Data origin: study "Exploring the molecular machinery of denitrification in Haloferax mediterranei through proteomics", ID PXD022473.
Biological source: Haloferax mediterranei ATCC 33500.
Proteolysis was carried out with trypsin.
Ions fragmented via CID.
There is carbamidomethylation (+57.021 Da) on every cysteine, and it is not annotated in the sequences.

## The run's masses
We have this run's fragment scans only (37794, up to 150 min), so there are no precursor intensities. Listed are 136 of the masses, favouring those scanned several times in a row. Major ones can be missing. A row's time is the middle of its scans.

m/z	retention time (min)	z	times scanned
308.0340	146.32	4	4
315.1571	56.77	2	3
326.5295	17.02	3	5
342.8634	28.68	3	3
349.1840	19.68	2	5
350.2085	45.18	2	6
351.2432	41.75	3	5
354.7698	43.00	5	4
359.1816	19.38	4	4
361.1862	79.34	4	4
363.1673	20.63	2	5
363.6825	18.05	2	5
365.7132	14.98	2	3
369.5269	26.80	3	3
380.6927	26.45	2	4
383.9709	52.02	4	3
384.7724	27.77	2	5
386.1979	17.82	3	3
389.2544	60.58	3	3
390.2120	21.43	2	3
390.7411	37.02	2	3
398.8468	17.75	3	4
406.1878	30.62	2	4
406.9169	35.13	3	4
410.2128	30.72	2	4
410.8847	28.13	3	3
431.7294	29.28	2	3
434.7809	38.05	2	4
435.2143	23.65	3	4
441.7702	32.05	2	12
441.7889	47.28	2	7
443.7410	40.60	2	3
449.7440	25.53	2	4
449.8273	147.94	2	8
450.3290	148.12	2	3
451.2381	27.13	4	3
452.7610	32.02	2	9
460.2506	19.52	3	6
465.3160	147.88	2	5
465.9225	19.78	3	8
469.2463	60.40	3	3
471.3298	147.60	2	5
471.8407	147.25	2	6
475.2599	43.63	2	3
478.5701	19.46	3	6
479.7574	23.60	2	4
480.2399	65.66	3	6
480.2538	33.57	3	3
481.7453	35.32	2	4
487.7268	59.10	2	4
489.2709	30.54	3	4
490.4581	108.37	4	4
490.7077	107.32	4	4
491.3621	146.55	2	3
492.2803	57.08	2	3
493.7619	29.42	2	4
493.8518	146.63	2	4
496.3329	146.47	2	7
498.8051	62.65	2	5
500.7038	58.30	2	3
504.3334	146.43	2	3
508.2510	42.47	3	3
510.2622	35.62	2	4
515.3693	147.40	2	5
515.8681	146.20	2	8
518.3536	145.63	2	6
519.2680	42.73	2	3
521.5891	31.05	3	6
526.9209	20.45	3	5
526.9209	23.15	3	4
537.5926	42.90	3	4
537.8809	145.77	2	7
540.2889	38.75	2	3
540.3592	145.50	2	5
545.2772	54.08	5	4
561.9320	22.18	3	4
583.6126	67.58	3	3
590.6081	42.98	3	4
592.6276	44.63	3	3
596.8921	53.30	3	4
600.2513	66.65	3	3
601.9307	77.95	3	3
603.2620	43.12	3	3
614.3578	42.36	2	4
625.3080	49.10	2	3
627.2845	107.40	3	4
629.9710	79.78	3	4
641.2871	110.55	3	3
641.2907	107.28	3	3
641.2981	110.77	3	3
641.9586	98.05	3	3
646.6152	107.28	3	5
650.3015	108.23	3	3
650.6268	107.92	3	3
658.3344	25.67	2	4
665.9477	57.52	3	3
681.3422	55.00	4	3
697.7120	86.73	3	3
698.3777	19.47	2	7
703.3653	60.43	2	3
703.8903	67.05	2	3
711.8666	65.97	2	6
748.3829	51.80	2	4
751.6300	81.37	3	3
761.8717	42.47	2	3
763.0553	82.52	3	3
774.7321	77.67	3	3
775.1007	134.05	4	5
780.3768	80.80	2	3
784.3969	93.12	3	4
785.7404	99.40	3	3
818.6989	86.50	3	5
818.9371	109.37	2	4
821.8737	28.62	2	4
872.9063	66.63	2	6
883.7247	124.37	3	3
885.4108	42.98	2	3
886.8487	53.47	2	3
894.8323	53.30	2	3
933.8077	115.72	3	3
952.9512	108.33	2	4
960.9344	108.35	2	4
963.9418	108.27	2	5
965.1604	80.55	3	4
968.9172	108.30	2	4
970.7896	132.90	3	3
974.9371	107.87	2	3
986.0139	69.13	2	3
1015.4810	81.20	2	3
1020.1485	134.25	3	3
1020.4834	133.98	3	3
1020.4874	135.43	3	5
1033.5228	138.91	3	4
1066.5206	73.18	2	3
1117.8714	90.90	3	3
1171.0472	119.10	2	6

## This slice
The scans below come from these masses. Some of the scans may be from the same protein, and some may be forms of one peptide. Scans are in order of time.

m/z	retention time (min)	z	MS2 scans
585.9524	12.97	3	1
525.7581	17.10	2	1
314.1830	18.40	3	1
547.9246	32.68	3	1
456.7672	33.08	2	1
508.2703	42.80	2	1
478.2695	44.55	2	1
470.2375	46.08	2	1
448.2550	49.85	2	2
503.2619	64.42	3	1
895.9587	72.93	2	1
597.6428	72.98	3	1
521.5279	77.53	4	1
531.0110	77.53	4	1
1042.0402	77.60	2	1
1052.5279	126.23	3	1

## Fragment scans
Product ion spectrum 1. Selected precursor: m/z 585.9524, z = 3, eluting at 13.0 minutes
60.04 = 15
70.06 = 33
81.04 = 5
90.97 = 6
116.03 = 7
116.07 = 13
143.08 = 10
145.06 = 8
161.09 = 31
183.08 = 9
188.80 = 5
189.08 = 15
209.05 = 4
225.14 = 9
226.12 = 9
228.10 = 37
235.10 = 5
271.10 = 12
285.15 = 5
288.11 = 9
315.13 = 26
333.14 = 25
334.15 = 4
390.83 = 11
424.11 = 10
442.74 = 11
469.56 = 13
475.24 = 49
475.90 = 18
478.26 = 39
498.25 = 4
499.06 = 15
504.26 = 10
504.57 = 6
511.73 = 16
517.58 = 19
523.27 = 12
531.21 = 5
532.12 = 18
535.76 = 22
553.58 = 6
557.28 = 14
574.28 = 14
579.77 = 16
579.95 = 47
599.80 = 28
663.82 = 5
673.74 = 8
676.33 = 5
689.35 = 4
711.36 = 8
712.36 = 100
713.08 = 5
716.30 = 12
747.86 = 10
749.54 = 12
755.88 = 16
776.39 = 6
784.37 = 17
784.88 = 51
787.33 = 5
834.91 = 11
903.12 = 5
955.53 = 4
Peptide call: STGSPQQDAPGRPSSQR (0.99)
Source protein: Serine protease (HFX_6076, I3RAE3)
Matched peaks: a1 at 60.04; imm P at 70.06; a2 at 161.09; b2 at 189.08; int PQ at 226.12; b3-H2O at 228.10; b4-H2O at 315.13; b4 at 333.14; y8^2+ at 442.74; y9^2+ at 478.26; y10^2+ at 535.76; y5-NH3 at 557.28; y5 at 574.28; precursor-H2O^3+ at 579.95; y11^2+ at 599.80; y12^2+ at 663.82; y13^2+ at 712.36; y14^2+ at 755.88; y15^2+ at 784.37; y16^2+ at 834.91

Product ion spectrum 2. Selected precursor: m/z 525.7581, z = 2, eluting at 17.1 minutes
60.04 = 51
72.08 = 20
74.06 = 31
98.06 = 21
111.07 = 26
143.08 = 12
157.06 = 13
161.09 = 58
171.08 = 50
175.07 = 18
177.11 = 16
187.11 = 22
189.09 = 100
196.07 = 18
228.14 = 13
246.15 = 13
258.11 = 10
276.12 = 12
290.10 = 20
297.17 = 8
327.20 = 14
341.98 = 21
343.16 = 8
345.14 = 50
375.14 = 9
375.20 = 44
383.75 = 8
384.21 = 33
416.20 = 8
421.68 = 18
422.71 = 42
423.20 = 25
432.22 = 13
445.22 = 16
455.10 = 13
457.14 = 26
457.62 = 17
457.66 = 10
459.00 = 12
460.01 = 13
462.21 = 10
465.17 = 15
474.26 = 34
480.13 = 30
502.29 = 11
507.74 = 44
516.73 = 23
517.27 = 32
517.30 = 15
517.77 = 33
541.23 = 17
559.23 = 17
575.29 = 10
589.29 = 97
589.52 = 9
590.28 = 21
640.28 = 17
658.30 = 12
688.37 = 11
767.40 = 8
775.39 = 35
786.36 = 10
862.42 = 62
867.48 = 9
Peptide call: TSSSVDVEAR (0.99)
Source protein: Serine protease (HFX_6076, I3RAE3)
Matched peaks: imm V at 72.08; a1 at 74.06; a2 at 161.09; b2-H2O at 171.08; int SS at 175.07; int SV at 187.11; b2 at 189.09; y2 at 246.15; b3-H2O at 258.11; b3 at 276.12; b4-H2O at 345.14; y3 at 375.20; y8-H2O^2+ at 422.71; y8-NH3^2+ at 423.20; b5 at 462.21; y4 at 474.26; b6-H2O at 559.23; y5 at 589.29; b7-H2O at 658.30; y6 at 688.37; y7 at 775.39; y8 at 862.42

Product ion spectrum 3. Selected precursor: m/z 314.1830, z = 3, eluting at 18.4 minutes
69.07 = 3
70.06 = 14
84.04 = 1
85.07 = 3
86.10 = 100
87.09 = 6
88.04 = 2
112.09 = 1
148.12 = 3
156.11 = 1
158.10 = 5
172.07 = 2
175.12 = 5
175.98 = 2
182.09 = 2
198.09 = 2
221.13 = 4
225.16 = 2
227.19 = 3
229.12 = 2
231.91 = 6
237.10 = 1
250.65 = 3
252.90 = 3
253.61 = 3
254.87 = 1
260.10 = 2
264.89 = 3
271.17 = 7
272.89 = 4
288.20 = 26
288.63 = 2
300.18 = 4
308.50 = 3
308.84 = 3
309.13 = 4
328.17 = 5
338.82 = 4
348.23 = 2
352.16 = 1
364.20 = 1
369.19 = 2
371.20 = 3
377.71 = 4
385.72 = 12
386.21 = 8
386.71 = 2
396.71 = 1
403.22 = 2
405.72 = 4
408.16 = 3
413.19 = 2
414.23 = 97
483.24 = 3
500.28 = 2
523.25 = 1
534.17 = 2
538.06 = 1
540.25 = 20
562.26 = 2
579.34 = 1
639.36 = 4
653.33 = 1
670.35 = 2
Peptide call: IGNRPDLR (0.99)
Source protein: Serine protease (HFX_6076, I3RAE3)
Matched peaks: imm P at 70.06; imm L/I at 86.10; imm R-NH3 at 112.09; y1 at 175.12; b4^2+ at 221.13; y4^2+ at 250.65; y2-NH3 at 271.17; y2 at 288.20; precursor-NH3^3+ at 308.50; int GNR at 328.17; int RPD at 369.19; y6^2+ at 385.72; y3-NH3 at 386.21; y3 at 403.22; y7-NH3^2+ at 405.72; y7^2+ at 414.23; y4 at 500.28; y5-NH3 at 639.36; b6 at 653.33

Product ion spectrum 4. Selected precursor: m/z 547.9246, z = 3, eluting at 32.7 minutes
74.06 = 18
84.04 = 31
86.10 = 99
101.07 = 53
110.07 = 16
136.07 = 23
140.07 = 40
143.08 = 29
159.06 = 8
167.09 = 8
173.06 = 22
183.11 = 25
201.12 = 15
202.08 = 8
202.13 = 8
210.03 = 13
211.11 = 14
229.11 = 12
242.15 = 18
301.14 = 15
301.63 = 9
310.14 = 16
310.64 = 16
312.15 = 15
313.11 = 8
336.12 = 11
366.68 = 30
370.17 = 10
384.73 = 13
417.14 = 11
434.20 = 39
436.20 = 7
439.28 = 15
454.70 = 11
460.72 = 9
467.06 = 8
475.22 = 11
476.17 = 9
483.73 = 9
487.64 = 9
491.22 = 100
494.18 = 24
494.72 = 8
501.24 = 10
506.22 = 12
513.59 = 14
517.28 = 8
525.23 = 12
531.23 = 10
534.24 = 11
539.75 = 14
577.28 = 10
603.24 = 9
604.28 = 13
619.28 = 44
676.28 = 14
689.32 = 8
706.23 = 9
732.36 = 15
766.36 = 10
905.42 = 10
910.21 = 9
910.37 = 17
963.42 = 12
Peptide call: EVTSTGYGDLQGGSDR (0.90)
Source protein: Serine protease (HFX_6076, I3RAE3)
Matched peaks: imm T at 74.06; imm E-H2O at 84.04; imm L/I at 86.10; imm Q at 101.07; imm Y at 136.07; int GD at 173.06; a2 at 201.12; b2-H2O at 211.11; b2 at 229.11; int LQ at 242.15; y6-H2O^2+ at 301.14; y6-NH3^2+ at 301.63; y6^2+ at 310.14; b3-H2O at 312.15; int YGD at 336.12; y7^2+ at 366.68; y4 at 434.20; y5 at 491.22; y10-H2O^2+ at 525.23; y10^2+ at 534.24; y12-H2O^2+ at 604.28; y6 at 619.28; y7 at 732.36; b9 at 910.37

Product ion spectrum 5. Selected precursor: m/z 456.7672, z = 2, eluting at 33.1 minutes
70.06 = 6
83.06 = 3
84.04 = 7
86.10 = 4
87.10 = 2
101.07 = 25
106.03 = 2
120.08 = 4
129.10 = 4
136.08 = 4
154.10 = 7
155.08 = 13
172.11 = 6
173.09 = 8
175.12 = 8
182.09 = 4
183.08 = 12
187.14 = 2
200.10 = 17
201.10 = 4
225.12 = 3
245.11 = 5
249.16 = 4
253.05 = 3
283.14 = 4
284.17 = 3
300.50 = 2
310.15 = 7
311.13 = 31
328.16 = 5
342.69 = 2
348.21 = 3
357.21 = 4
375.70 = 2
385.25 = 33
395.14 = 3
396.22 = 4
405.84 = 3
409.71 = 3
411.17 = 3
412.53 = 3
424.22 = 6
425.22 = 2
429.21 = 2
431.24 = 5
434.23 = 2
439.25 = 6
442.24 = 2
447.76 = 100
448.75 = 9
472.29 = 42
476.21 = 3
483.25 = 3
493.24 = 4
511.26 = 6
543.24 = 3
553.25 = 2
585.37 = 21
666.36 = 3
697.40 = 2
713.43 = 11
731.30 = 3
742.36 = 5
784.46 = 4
Peptide call: QAQLSPLR (0.99)
Source protein: Serine protease (HFX_6076, I3RAE3)
Matched peaks: imm P at 70.06; imm Q-NH3 at 84.04; imm L/I at 86.10; a1 at 101.07; a2 at 172.11; y1 at 175.12; b2-H2O at 182.09; b2-NH3 at 183.08; b2 at 200.10; b3-H2O at 310.15; b3-NH3 at 311.13; b3 at 328.16; y3 at 385.25; b4-NH3 at 424.22; precursor-H2O^2+ at 447.76; y4 at 472.29; y5 at 585.37; y6 at 713.43; y7 at 784.46

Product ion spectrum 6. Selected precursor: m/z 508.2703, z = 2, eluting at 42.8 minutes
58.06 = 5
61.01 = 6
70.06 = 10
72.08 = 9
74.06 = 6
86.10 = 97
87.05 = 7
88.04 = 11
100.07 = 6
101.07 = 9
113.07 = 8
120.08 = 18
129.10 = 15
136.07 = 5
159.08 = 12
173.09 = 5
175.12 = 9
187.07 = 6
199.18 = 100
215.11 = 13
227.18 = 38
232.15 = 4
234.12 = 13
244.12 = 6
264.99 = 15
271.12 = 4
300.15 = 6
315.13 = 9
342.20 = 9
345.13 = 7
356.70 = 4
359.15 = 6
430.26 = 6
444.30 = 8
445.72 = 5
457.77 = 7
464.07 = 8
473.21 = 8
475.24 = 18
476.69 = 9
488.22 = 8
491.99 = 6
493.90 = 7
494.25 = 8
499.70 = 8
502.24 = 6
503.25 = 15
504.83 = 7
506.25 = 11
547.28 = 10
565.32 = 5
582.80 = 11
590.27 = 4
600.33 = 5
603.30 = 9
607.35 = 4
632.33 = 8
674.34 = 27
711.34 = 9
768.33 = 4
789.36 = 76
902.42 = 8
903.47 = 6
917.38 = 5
Peptide call: IIDAQGWGR (0.99)
Source protein: Serine protease (HFX_6076, I3RAE3)
Matched peaks: imm L/I at 86.10; imm D at 88.04; imm Q at 101.07; int DA-CO at 159.08; int DA at 187.07; a2 at 199.18; y2-NH3 at 215.11; b2 at 227.18; int IDA at 300.15; int DAQ at 315.13; b3 at 342.20; y4 at 475.24; y5 at 603.30; y6 at 674.34; y7 at 789.36

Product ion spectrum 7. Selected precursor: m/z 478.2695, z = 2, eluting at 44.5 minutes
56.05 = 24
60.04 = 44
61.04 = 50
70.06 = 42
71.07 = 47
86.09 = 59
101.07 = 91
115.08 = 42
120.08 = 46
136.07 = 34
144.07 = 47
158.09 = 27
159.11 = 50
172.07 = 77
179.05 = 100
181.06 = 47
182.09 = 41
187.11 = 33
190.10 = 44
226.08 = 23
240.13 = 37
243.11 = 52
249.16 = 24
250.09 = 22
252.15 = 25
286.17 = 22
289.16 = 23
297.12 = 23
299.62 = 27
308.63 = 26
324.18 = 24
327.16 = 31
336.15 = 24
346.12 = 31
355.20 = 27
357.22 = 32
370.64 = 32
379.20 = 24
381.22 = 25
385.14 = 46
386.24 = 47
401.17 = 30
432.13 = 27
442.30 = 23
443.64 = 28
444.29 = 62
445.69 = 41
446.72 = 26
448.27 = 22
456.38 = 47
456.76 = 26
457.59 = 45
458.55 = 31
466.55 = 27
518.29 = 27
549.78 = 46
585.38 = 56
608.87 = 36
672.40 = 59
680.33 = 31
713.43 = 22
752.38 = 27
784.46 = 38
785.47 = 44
Peptide call: unidentified

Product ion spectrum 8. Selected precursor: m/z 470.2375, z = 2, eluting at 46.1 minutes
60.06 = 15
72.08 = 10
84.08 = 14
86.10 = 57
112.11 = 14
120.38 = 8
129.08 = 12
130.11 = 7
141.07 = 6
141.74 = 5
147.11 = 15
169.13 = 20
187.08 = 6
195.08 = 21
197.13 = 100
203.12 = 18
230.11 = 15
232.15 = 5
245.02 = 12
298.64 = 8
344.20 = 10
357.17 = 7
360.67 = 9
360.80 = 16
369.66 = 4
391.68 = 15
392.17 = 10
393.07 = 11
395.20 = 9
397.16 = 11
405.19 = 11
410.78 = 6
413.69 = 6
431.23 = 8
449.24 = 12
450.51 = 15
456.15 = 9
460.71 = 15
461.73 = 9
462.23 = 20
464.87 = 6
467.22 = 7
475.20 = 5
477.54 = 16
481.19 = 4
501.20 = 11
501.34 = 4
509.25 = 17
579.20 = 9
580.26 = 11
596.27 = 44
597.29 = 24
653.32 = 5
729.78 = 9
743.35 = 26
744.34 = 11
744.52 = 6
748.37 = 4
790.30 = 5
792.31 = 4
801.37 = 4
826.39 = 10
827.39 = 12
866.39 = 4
Peptide call: none found

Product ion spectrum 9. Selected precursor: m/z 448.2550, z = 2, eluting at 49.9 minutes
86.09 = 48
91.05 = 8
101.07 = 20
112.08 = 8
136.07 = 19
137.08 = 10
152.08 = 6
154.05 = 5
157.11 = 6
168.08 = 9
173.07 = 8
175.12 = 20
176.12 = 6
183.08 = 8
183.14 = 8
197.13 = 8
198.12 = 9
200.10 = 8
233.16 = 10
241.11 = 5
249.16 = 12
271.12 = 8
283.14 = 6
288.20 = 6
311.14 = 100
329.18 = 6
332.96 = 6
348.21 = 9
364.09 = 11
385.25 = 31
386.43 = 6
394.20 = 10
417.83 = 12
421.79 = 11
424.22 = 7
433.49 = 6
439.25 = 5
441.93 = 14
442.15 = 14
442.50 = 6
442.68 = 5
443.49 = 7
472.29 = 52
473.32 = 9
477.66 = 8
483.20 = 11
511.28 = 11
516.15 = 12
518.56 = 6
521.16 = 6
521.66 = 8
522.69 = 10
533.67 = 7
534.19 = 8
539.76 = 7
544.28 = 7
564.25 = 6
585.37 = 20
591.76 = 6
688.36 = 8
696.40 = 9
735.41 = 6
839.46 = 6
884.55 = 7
Relative to scan 5, the neutral mass is about 17.02 Da lighter. Shared peaks include scan 5's y1, y3, y4 and y5. Shifted by that mass: scan 5's b2 to 183.08, b3 to 311.14.
Peptide call: [Gln->pyro-Glu]-QAQLSPLR (0.99)
Source protein: Serine protease (HFX_6076, I3RAE3)
Matched peaks: imm L/I at 86.09; y1 at 175.12; b2 at 183.08; int AQ at 200.10; a3 at 283.14; y2 at 288.20; b3 at 311.14; int QLS at 329.18; y6-H2O^2+ at 348.21; y3 at 385.25; b4 at 424.22; precursor-H2O^2+ at 439.25; y4 at 472.29; y5 at 585.37; y6-NH3 at 696.40

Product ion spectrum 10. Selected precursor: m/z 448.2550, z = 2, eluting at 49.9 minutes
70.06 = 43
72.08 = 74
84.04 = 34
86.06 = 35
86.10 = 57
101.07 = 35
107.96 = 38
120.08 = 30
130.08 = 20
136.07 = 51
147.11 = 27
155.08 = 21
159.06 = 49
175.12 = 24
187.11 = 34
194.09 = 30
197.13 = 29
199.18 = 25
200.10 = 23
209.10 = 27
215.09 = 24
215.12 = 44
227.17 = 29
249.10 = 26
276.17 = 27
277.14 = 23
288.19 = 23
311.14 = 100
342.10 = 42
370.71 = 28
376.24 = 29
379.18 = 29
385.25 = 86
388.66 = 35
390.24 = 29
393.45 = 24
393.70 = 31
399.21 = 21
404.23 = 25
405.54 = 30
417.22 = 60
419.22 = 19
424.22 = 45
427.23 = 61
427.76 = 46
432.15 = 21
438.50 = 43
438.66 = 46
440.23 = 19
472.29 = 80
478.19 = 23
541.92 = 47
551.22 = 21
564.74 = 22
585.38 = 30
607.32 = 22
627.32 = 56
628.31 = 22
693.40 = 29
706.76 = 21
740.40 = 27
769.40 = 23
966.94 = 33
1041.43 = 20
The same precursor as scan 9 and at about the same time. Recurring here: scan 9's b3, b4, y1, y3, y4 and y5.
Peptide call: [Gln->pyro-Glu]-QAQLSPLR (0.95)
Source protein: Serine protease (HFX_6076, I3RAE3)
Matched peaks: imm P at 70.06; imm L/I at 86.10; imm Q at 101.07; y1 at 175.12; b3 at 311.14; y3 at 385.25; b4 at 424.22; y4 at 472.29; y5 at 585.38

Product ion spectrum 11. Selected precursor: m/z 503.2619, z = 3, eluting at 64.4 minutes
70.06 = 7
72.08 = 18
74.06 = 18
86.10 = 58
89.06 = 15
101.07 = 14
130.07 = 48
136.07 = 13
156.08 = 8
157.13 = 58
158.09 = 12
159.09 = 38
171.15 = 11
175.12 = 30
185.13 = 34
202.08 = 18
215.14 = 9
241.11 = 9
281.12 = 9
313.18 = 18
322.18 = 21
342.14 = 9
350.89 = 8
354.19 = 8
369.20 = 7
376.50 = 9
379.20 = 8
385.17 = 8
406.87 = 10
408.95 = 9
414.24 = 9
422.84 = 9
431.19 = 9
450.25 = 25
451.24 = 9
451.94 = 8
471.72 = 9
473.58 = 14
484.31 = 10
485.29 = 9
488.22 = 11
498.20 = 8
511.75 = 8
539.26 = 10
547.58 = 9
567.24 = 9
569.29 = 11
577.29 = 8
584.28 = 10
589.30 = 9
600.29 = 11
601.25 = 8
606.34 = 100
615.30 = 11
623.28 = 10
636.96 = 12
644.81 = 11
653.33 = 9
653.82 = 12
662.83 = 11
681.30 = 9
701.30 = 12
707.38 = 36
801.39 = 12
Peptide call: ALQTSNWTGVQFR (0.99)
Source protein: Serine protease (HFX_6076, I3RAE3)
Matched peaks: imm V at 72.08; imm T at 74.06; imm L/I at 86.10; imm Q at 101.07; a2 at 157.13; y1-NH3 at 158.09; imm W at 159.09; y1 at 175.12; b2 at 185.13; int SN at 202.08; b3 at 313.18; y2 at 322.18; y6^2+ at 354.19; b4 at 414.24; int QTSN at 431.19; y3 at 450.25; y9-NH3^2+ at 539.26; y10-H2O^2+ at 589.30; y5 at 606.34; b6 at 615.30; y11-H2O^2+ at 653.33; y11-NH3^2+ at 653.82; y6 at 707.38; b7 at 801.39

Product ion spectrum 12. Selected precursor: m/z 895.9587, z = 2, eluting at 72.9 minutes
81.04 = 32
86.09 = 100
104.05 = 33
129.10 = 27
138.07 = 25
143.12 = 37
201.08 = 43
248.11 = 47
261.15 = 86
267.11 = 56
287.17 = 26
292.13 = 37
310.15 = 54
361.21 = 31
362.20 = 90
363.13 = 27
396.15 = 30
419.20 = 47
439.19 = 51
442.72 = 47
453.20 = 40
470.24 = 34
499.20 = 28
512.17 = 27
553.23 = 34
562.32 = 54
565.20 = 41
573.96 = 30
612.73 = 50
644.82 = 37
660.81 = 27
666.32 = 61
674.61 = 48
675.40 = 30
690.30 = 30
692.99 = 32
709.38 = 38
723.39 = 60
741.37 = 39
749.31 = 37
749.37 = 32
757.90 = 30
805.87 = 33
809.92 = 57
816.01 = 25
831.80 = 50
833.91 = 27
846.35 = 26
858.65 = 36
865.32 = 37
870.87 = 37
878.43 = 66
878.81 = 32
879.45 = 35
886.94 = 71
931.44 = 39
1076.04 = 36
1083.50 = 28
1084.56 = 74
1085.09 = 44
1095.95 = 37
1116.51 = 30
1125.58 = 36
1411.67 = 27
Peptide call: ATHENITYWISITNK (0.99)
Source protein: Serine protease (HFX_6076, I3RAE3)
Matched peaks: imm L/I at 86.09; y1-H2O at 129.10; y2 at 261.15; b3 at 310.15; y3 at 362.20; b4 at 439.19; b5 at 553.23; y5 at 562.32; b6 at 666.32; y6 at 675.40; y12^2+ at 741.37; b7-H2O at 749.37; y13^2+ at 809.92; precursor-H2O^2+ at 886.94; b9 at 1116.51; y9 at 1125.58; b12-H2O at 1411.67

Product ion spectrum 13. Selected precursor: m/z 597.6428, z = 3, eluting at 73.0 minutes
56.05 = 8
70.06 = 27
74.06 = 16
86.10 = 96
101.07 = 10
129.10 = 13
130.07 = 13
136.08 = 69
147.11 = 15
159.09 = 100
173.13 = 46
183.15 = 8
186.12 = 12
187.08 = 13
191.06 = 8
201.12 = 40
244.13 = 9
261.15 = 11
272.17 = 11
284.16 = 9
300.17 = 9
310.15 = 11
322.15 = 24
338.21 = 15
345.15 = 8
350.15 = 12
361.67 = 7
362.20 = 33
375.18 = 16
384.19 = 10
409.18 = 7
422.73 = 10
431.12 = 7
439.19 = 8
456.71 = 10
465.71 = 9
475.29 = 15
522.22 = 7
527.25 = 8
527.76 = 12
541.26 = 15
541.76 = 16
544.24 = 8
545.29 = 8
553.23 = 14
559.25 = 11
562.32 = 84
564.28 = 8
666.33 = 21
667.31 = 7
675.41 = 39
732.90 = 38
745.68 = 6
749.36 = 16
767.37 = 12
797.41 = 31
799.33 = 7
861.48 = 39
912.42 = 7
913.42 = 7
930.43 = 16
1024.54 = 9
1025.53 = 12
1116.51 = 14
Same neutral mass as scan 12, in a different charge state and at about the same time. Recurring here: that scan's b4, b5, b6, b9, y2, y3, y5 and y6.
Peptide call: ATHENITYWISITNK (0.99)
Source protein: Serine protease (HFX_6076, I3RAE3)
Matched peaks: y1^2+ at 74.06; imm L/I at 86.10; imm Y at 136.08; y1 at 147.11; imm W at 159.09; int IS-CO at 173.13; int IS at 201.12; y2-NH3 at 244.13; y2 at 261.15; int WI at 300.17; b3 at 310.15; int YW-CO at 322.15; y6^2+ at 338.21; int YW at 350.15; y3 at 362.20; b7-H2O^2+ at 375.18; b7^2+ at 384.19; y7-NH3^2+ at 422.73; b4 at 439.19; b8-H2O^2+ at 456.71; y4 at 475.29; y5-NH3 at 545.29; b5 at 553.23; y5 at 562.32; b6 at 666.33; y6 at 675.41; b7-H2O at 749.36; b7 at 767.37; y7 at 861.48; b8-H2O at 912.42; b8-H2O 13C at 913.42; b8 at 930.43; y8 at 1024.54; b9 at 1116.51

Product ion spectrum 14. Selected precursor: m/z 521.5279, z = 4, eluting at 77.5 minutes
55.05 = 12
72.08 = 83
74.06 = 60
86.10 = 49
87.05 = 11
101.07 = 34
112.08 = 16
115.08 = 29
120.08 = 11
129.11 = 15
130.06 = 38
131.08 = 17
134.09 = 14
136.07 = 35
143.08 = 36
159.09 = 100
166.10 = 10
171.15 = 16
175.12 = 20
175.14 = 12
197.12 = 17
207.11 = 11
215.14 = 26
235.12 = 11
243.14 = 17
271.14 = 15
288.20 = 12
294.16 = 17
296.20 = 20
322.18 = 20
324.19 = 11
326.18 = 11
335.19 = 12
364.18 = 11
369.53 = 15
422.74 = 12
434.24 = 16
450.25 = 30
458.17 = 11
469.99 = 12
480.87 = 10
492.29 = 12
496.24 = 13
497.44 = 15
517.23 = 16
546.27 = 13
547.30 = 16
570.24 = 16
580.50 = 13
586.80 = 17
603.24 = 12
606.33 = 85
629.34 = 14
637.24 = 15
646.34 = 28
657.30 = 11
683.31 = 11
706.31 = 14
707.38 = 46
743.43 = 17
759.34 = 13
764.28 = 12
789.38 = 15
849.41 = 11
Compared with scan 11, the neutral mass is about 575.32 Da heavier. Recurring here: that scan's y1, y2, y3, y5 and y6.
Peptide call: ELVPHALQTSNWTGVQFR (0.90)
Source protein: Serine protease (HFX_6076, I3RAE3)
Matched peaks: imm V at 72.08; imm T at 74.06; imm L/I at 86.10; imm N at 87.05; imm Q at 101.07; imm F at 120.08; imm W at 159.09; y1 at 175.12; a2 at 215.14; b2 at 243.14; y2 at 322.18; b3-H2O at 324.19; y3 at 450.25; b11-H2O^2+ at 586.80; y5 at 606.33; b6-H2O at 629.34; y6 at 707.38

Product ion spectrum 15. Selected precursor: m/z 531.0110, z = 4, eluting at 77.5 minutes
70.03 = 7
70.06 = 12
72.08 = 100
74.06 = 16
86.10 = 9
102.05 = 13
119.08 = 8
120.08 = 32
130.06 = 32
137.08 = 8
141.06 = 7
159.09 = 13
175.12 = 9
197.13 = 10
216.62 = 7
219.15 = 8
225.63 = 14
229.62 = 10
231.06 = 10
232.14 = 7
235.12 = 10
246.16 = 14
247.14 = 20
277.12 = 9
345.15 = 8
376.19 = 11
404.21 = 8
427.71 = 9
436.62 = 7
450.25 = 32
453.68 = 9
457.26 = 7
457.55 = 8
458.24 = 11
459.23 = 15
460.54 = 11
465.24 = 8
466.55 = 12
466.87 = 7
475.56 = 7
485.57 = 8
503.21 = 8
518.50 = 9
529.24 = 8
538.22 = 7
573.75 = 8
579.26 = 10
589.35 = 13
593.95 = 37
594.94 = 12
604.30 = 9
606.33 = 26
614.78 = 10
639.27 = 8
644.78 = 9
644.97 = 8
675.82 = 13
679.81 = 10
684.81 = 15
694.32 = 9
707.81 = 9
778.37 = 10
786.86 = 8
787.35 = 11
Peptide call: none found

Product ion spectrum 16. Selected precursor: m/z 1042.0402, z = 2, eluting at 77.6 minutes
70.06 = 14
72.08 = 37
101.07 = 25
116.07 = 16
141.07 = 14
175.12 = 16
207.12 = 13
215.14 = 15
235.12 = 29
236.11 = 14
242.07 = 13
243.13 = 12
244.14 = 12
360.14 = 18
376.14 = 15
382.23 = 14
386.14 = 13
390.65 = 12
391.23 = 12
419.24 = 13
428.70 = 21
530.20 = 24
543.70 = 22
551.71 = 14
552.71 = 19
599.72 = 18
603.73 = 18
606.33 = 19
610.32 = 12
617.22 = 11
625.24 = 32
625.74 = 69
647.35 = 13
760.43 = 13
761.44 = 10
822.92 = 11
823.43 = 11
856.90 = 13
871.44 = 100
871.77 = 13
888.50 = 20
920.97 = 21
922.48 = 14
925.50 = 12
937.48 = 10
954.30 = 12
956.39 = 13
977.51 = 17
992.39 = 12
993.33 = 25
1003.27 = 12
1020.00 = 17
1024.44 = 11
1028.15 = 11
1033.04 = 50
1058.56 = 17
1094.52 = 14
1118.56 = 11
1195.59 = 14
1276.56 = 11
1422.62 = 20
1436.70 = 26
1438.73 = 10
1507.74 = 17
Compared with scan 11, the neutral mass is about 575.30 Da heavier. The peaks in common include that scan's y1 and y5. Moved by the same mass: scan 11's b2 to 760.43 (b7 here), b3 to 888.50 (b8 here).
Peptide call: ELVPHALQTSNWTGVQFR (0.99)
Source protein: Serine protease (HFX_6076, I3RAE3)
Matched peaks: imm P at 70.06; imm V at 72.08; imm Q at 101.07; y1 at 175.12; a2 at 215.14; int PHAL at 419.24; y5 at 606.33; b6 at 647.35; b7 at 760.43; y14^2+ at 822.92; y15^2+ at 871.44; b8 at 888.50; y16^2+ at 920.97; y17^2+ at 977.51; precursor-H2O^2+ at 1033.04; b10-H2O at 1058.56; y9 at 1094.52; y10 at 1195.59; y12 at 1436.70; y13 at 1507.74

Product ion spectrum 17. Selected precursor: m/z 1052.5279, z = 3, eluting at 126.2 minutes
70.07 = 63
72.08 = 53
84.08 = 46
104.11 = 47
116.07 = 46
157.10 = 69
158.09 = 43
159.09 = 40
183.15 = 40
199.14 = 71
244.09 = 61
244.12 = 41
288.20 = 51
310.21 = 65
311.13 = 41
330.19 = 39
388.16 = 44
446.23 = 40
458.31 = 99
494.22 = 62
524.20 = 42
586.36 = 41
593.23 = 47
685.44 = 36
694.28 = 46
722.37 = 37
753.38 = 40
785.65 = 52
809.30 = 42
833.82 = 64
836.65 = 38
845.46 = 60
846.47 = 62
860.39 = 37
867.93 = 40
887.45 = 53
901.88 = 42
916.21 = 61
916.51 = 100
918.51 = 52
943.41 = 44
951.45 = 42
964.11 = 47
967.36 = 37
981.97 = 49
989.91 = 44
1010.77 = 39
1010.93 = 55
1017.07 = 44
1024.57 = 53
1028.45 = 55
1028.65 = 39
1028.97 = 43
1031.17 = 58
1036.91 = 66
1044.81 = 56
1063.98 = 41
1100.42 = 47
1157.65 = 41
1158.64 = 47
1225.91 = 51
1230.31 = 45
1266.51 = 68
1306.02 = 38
Peptide call: NEWYTDGFSGTSSASPIVVGALACVQGILR (0.90)
Source protein: Serine protease (HFX_6076, I3RAE3)
Matched peaks: imm P at 70.07; imm V at 72.08; y1-NH3 at 158.09; imm W at 159.09; b2 at 244.09; y2 at 288.20; int PIV at 310.21; int CVQ at 388.16; y4 at 458.31; y5 at 586.36; b4 at 593.23; y6 at 685.44; b5 at 694.28; b6 at 809.30; y7 at 845.46; y7 13C at 846.47; y8 at 916.51; b9 at 1100.42; y11 at 1157.65

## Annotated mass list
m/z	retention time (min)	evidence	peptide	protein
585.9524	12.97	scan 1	STGSPQQDAPGRPSSQR	Serine protease (I3RAE3)
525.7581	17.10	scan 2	TSSSVDVEAR	Serine protease (I3RAE3)
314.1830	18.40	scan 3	IGNRPDLR	Serine protease (I3RAE3)
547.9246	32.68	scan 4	EVTSTGYGDLQGGSDR	Serine protease (I3RAE3)
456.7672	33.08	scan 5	QAQLSPLR	Serine protease (I3RAE3)
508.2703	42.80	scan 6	IIDAQGWGR	Serine protease (I3RAE3)
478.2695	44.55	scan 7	not assigned	-
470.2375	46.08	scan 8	not assigned	-
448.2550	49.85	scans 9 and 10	[Gln->pyro-Glu]-QAQLSPLR	Serine protease (I3RAE3)
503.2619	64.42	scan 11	ALQTSNWTGVQFR	Serine protease (I3RAE3)
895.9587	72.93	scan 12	ATHENITYWISITNK	Serine protease (I3RAE3)
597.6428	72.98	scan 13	ATHENITYWISITNK	Serine protease (I3RAE3)
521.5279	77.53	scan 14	ELVPHALQTSNWTGVQFR	Serine protease (I3RAE3)
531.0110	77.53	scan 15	not assigned	-
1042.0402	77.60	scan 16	ELVPHALQTSNWTGVQFR	Serine protease (I3RAE3)
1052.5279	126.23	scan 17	NEWYTDGFSGTSSASPIVVGALACVQGILR	Serine protease (I3RAE3)

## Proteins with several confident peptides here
- Scans 1, 2, 3, 4, 5, 6, 9, 10, 11, 12, 13, 14, 16 and 17: 10 peptides of Serine protease (HFX_6076, I3RAE3). These scans cover residues 384-438, 442-449, 456-498 and 545-569 of its 576 residues.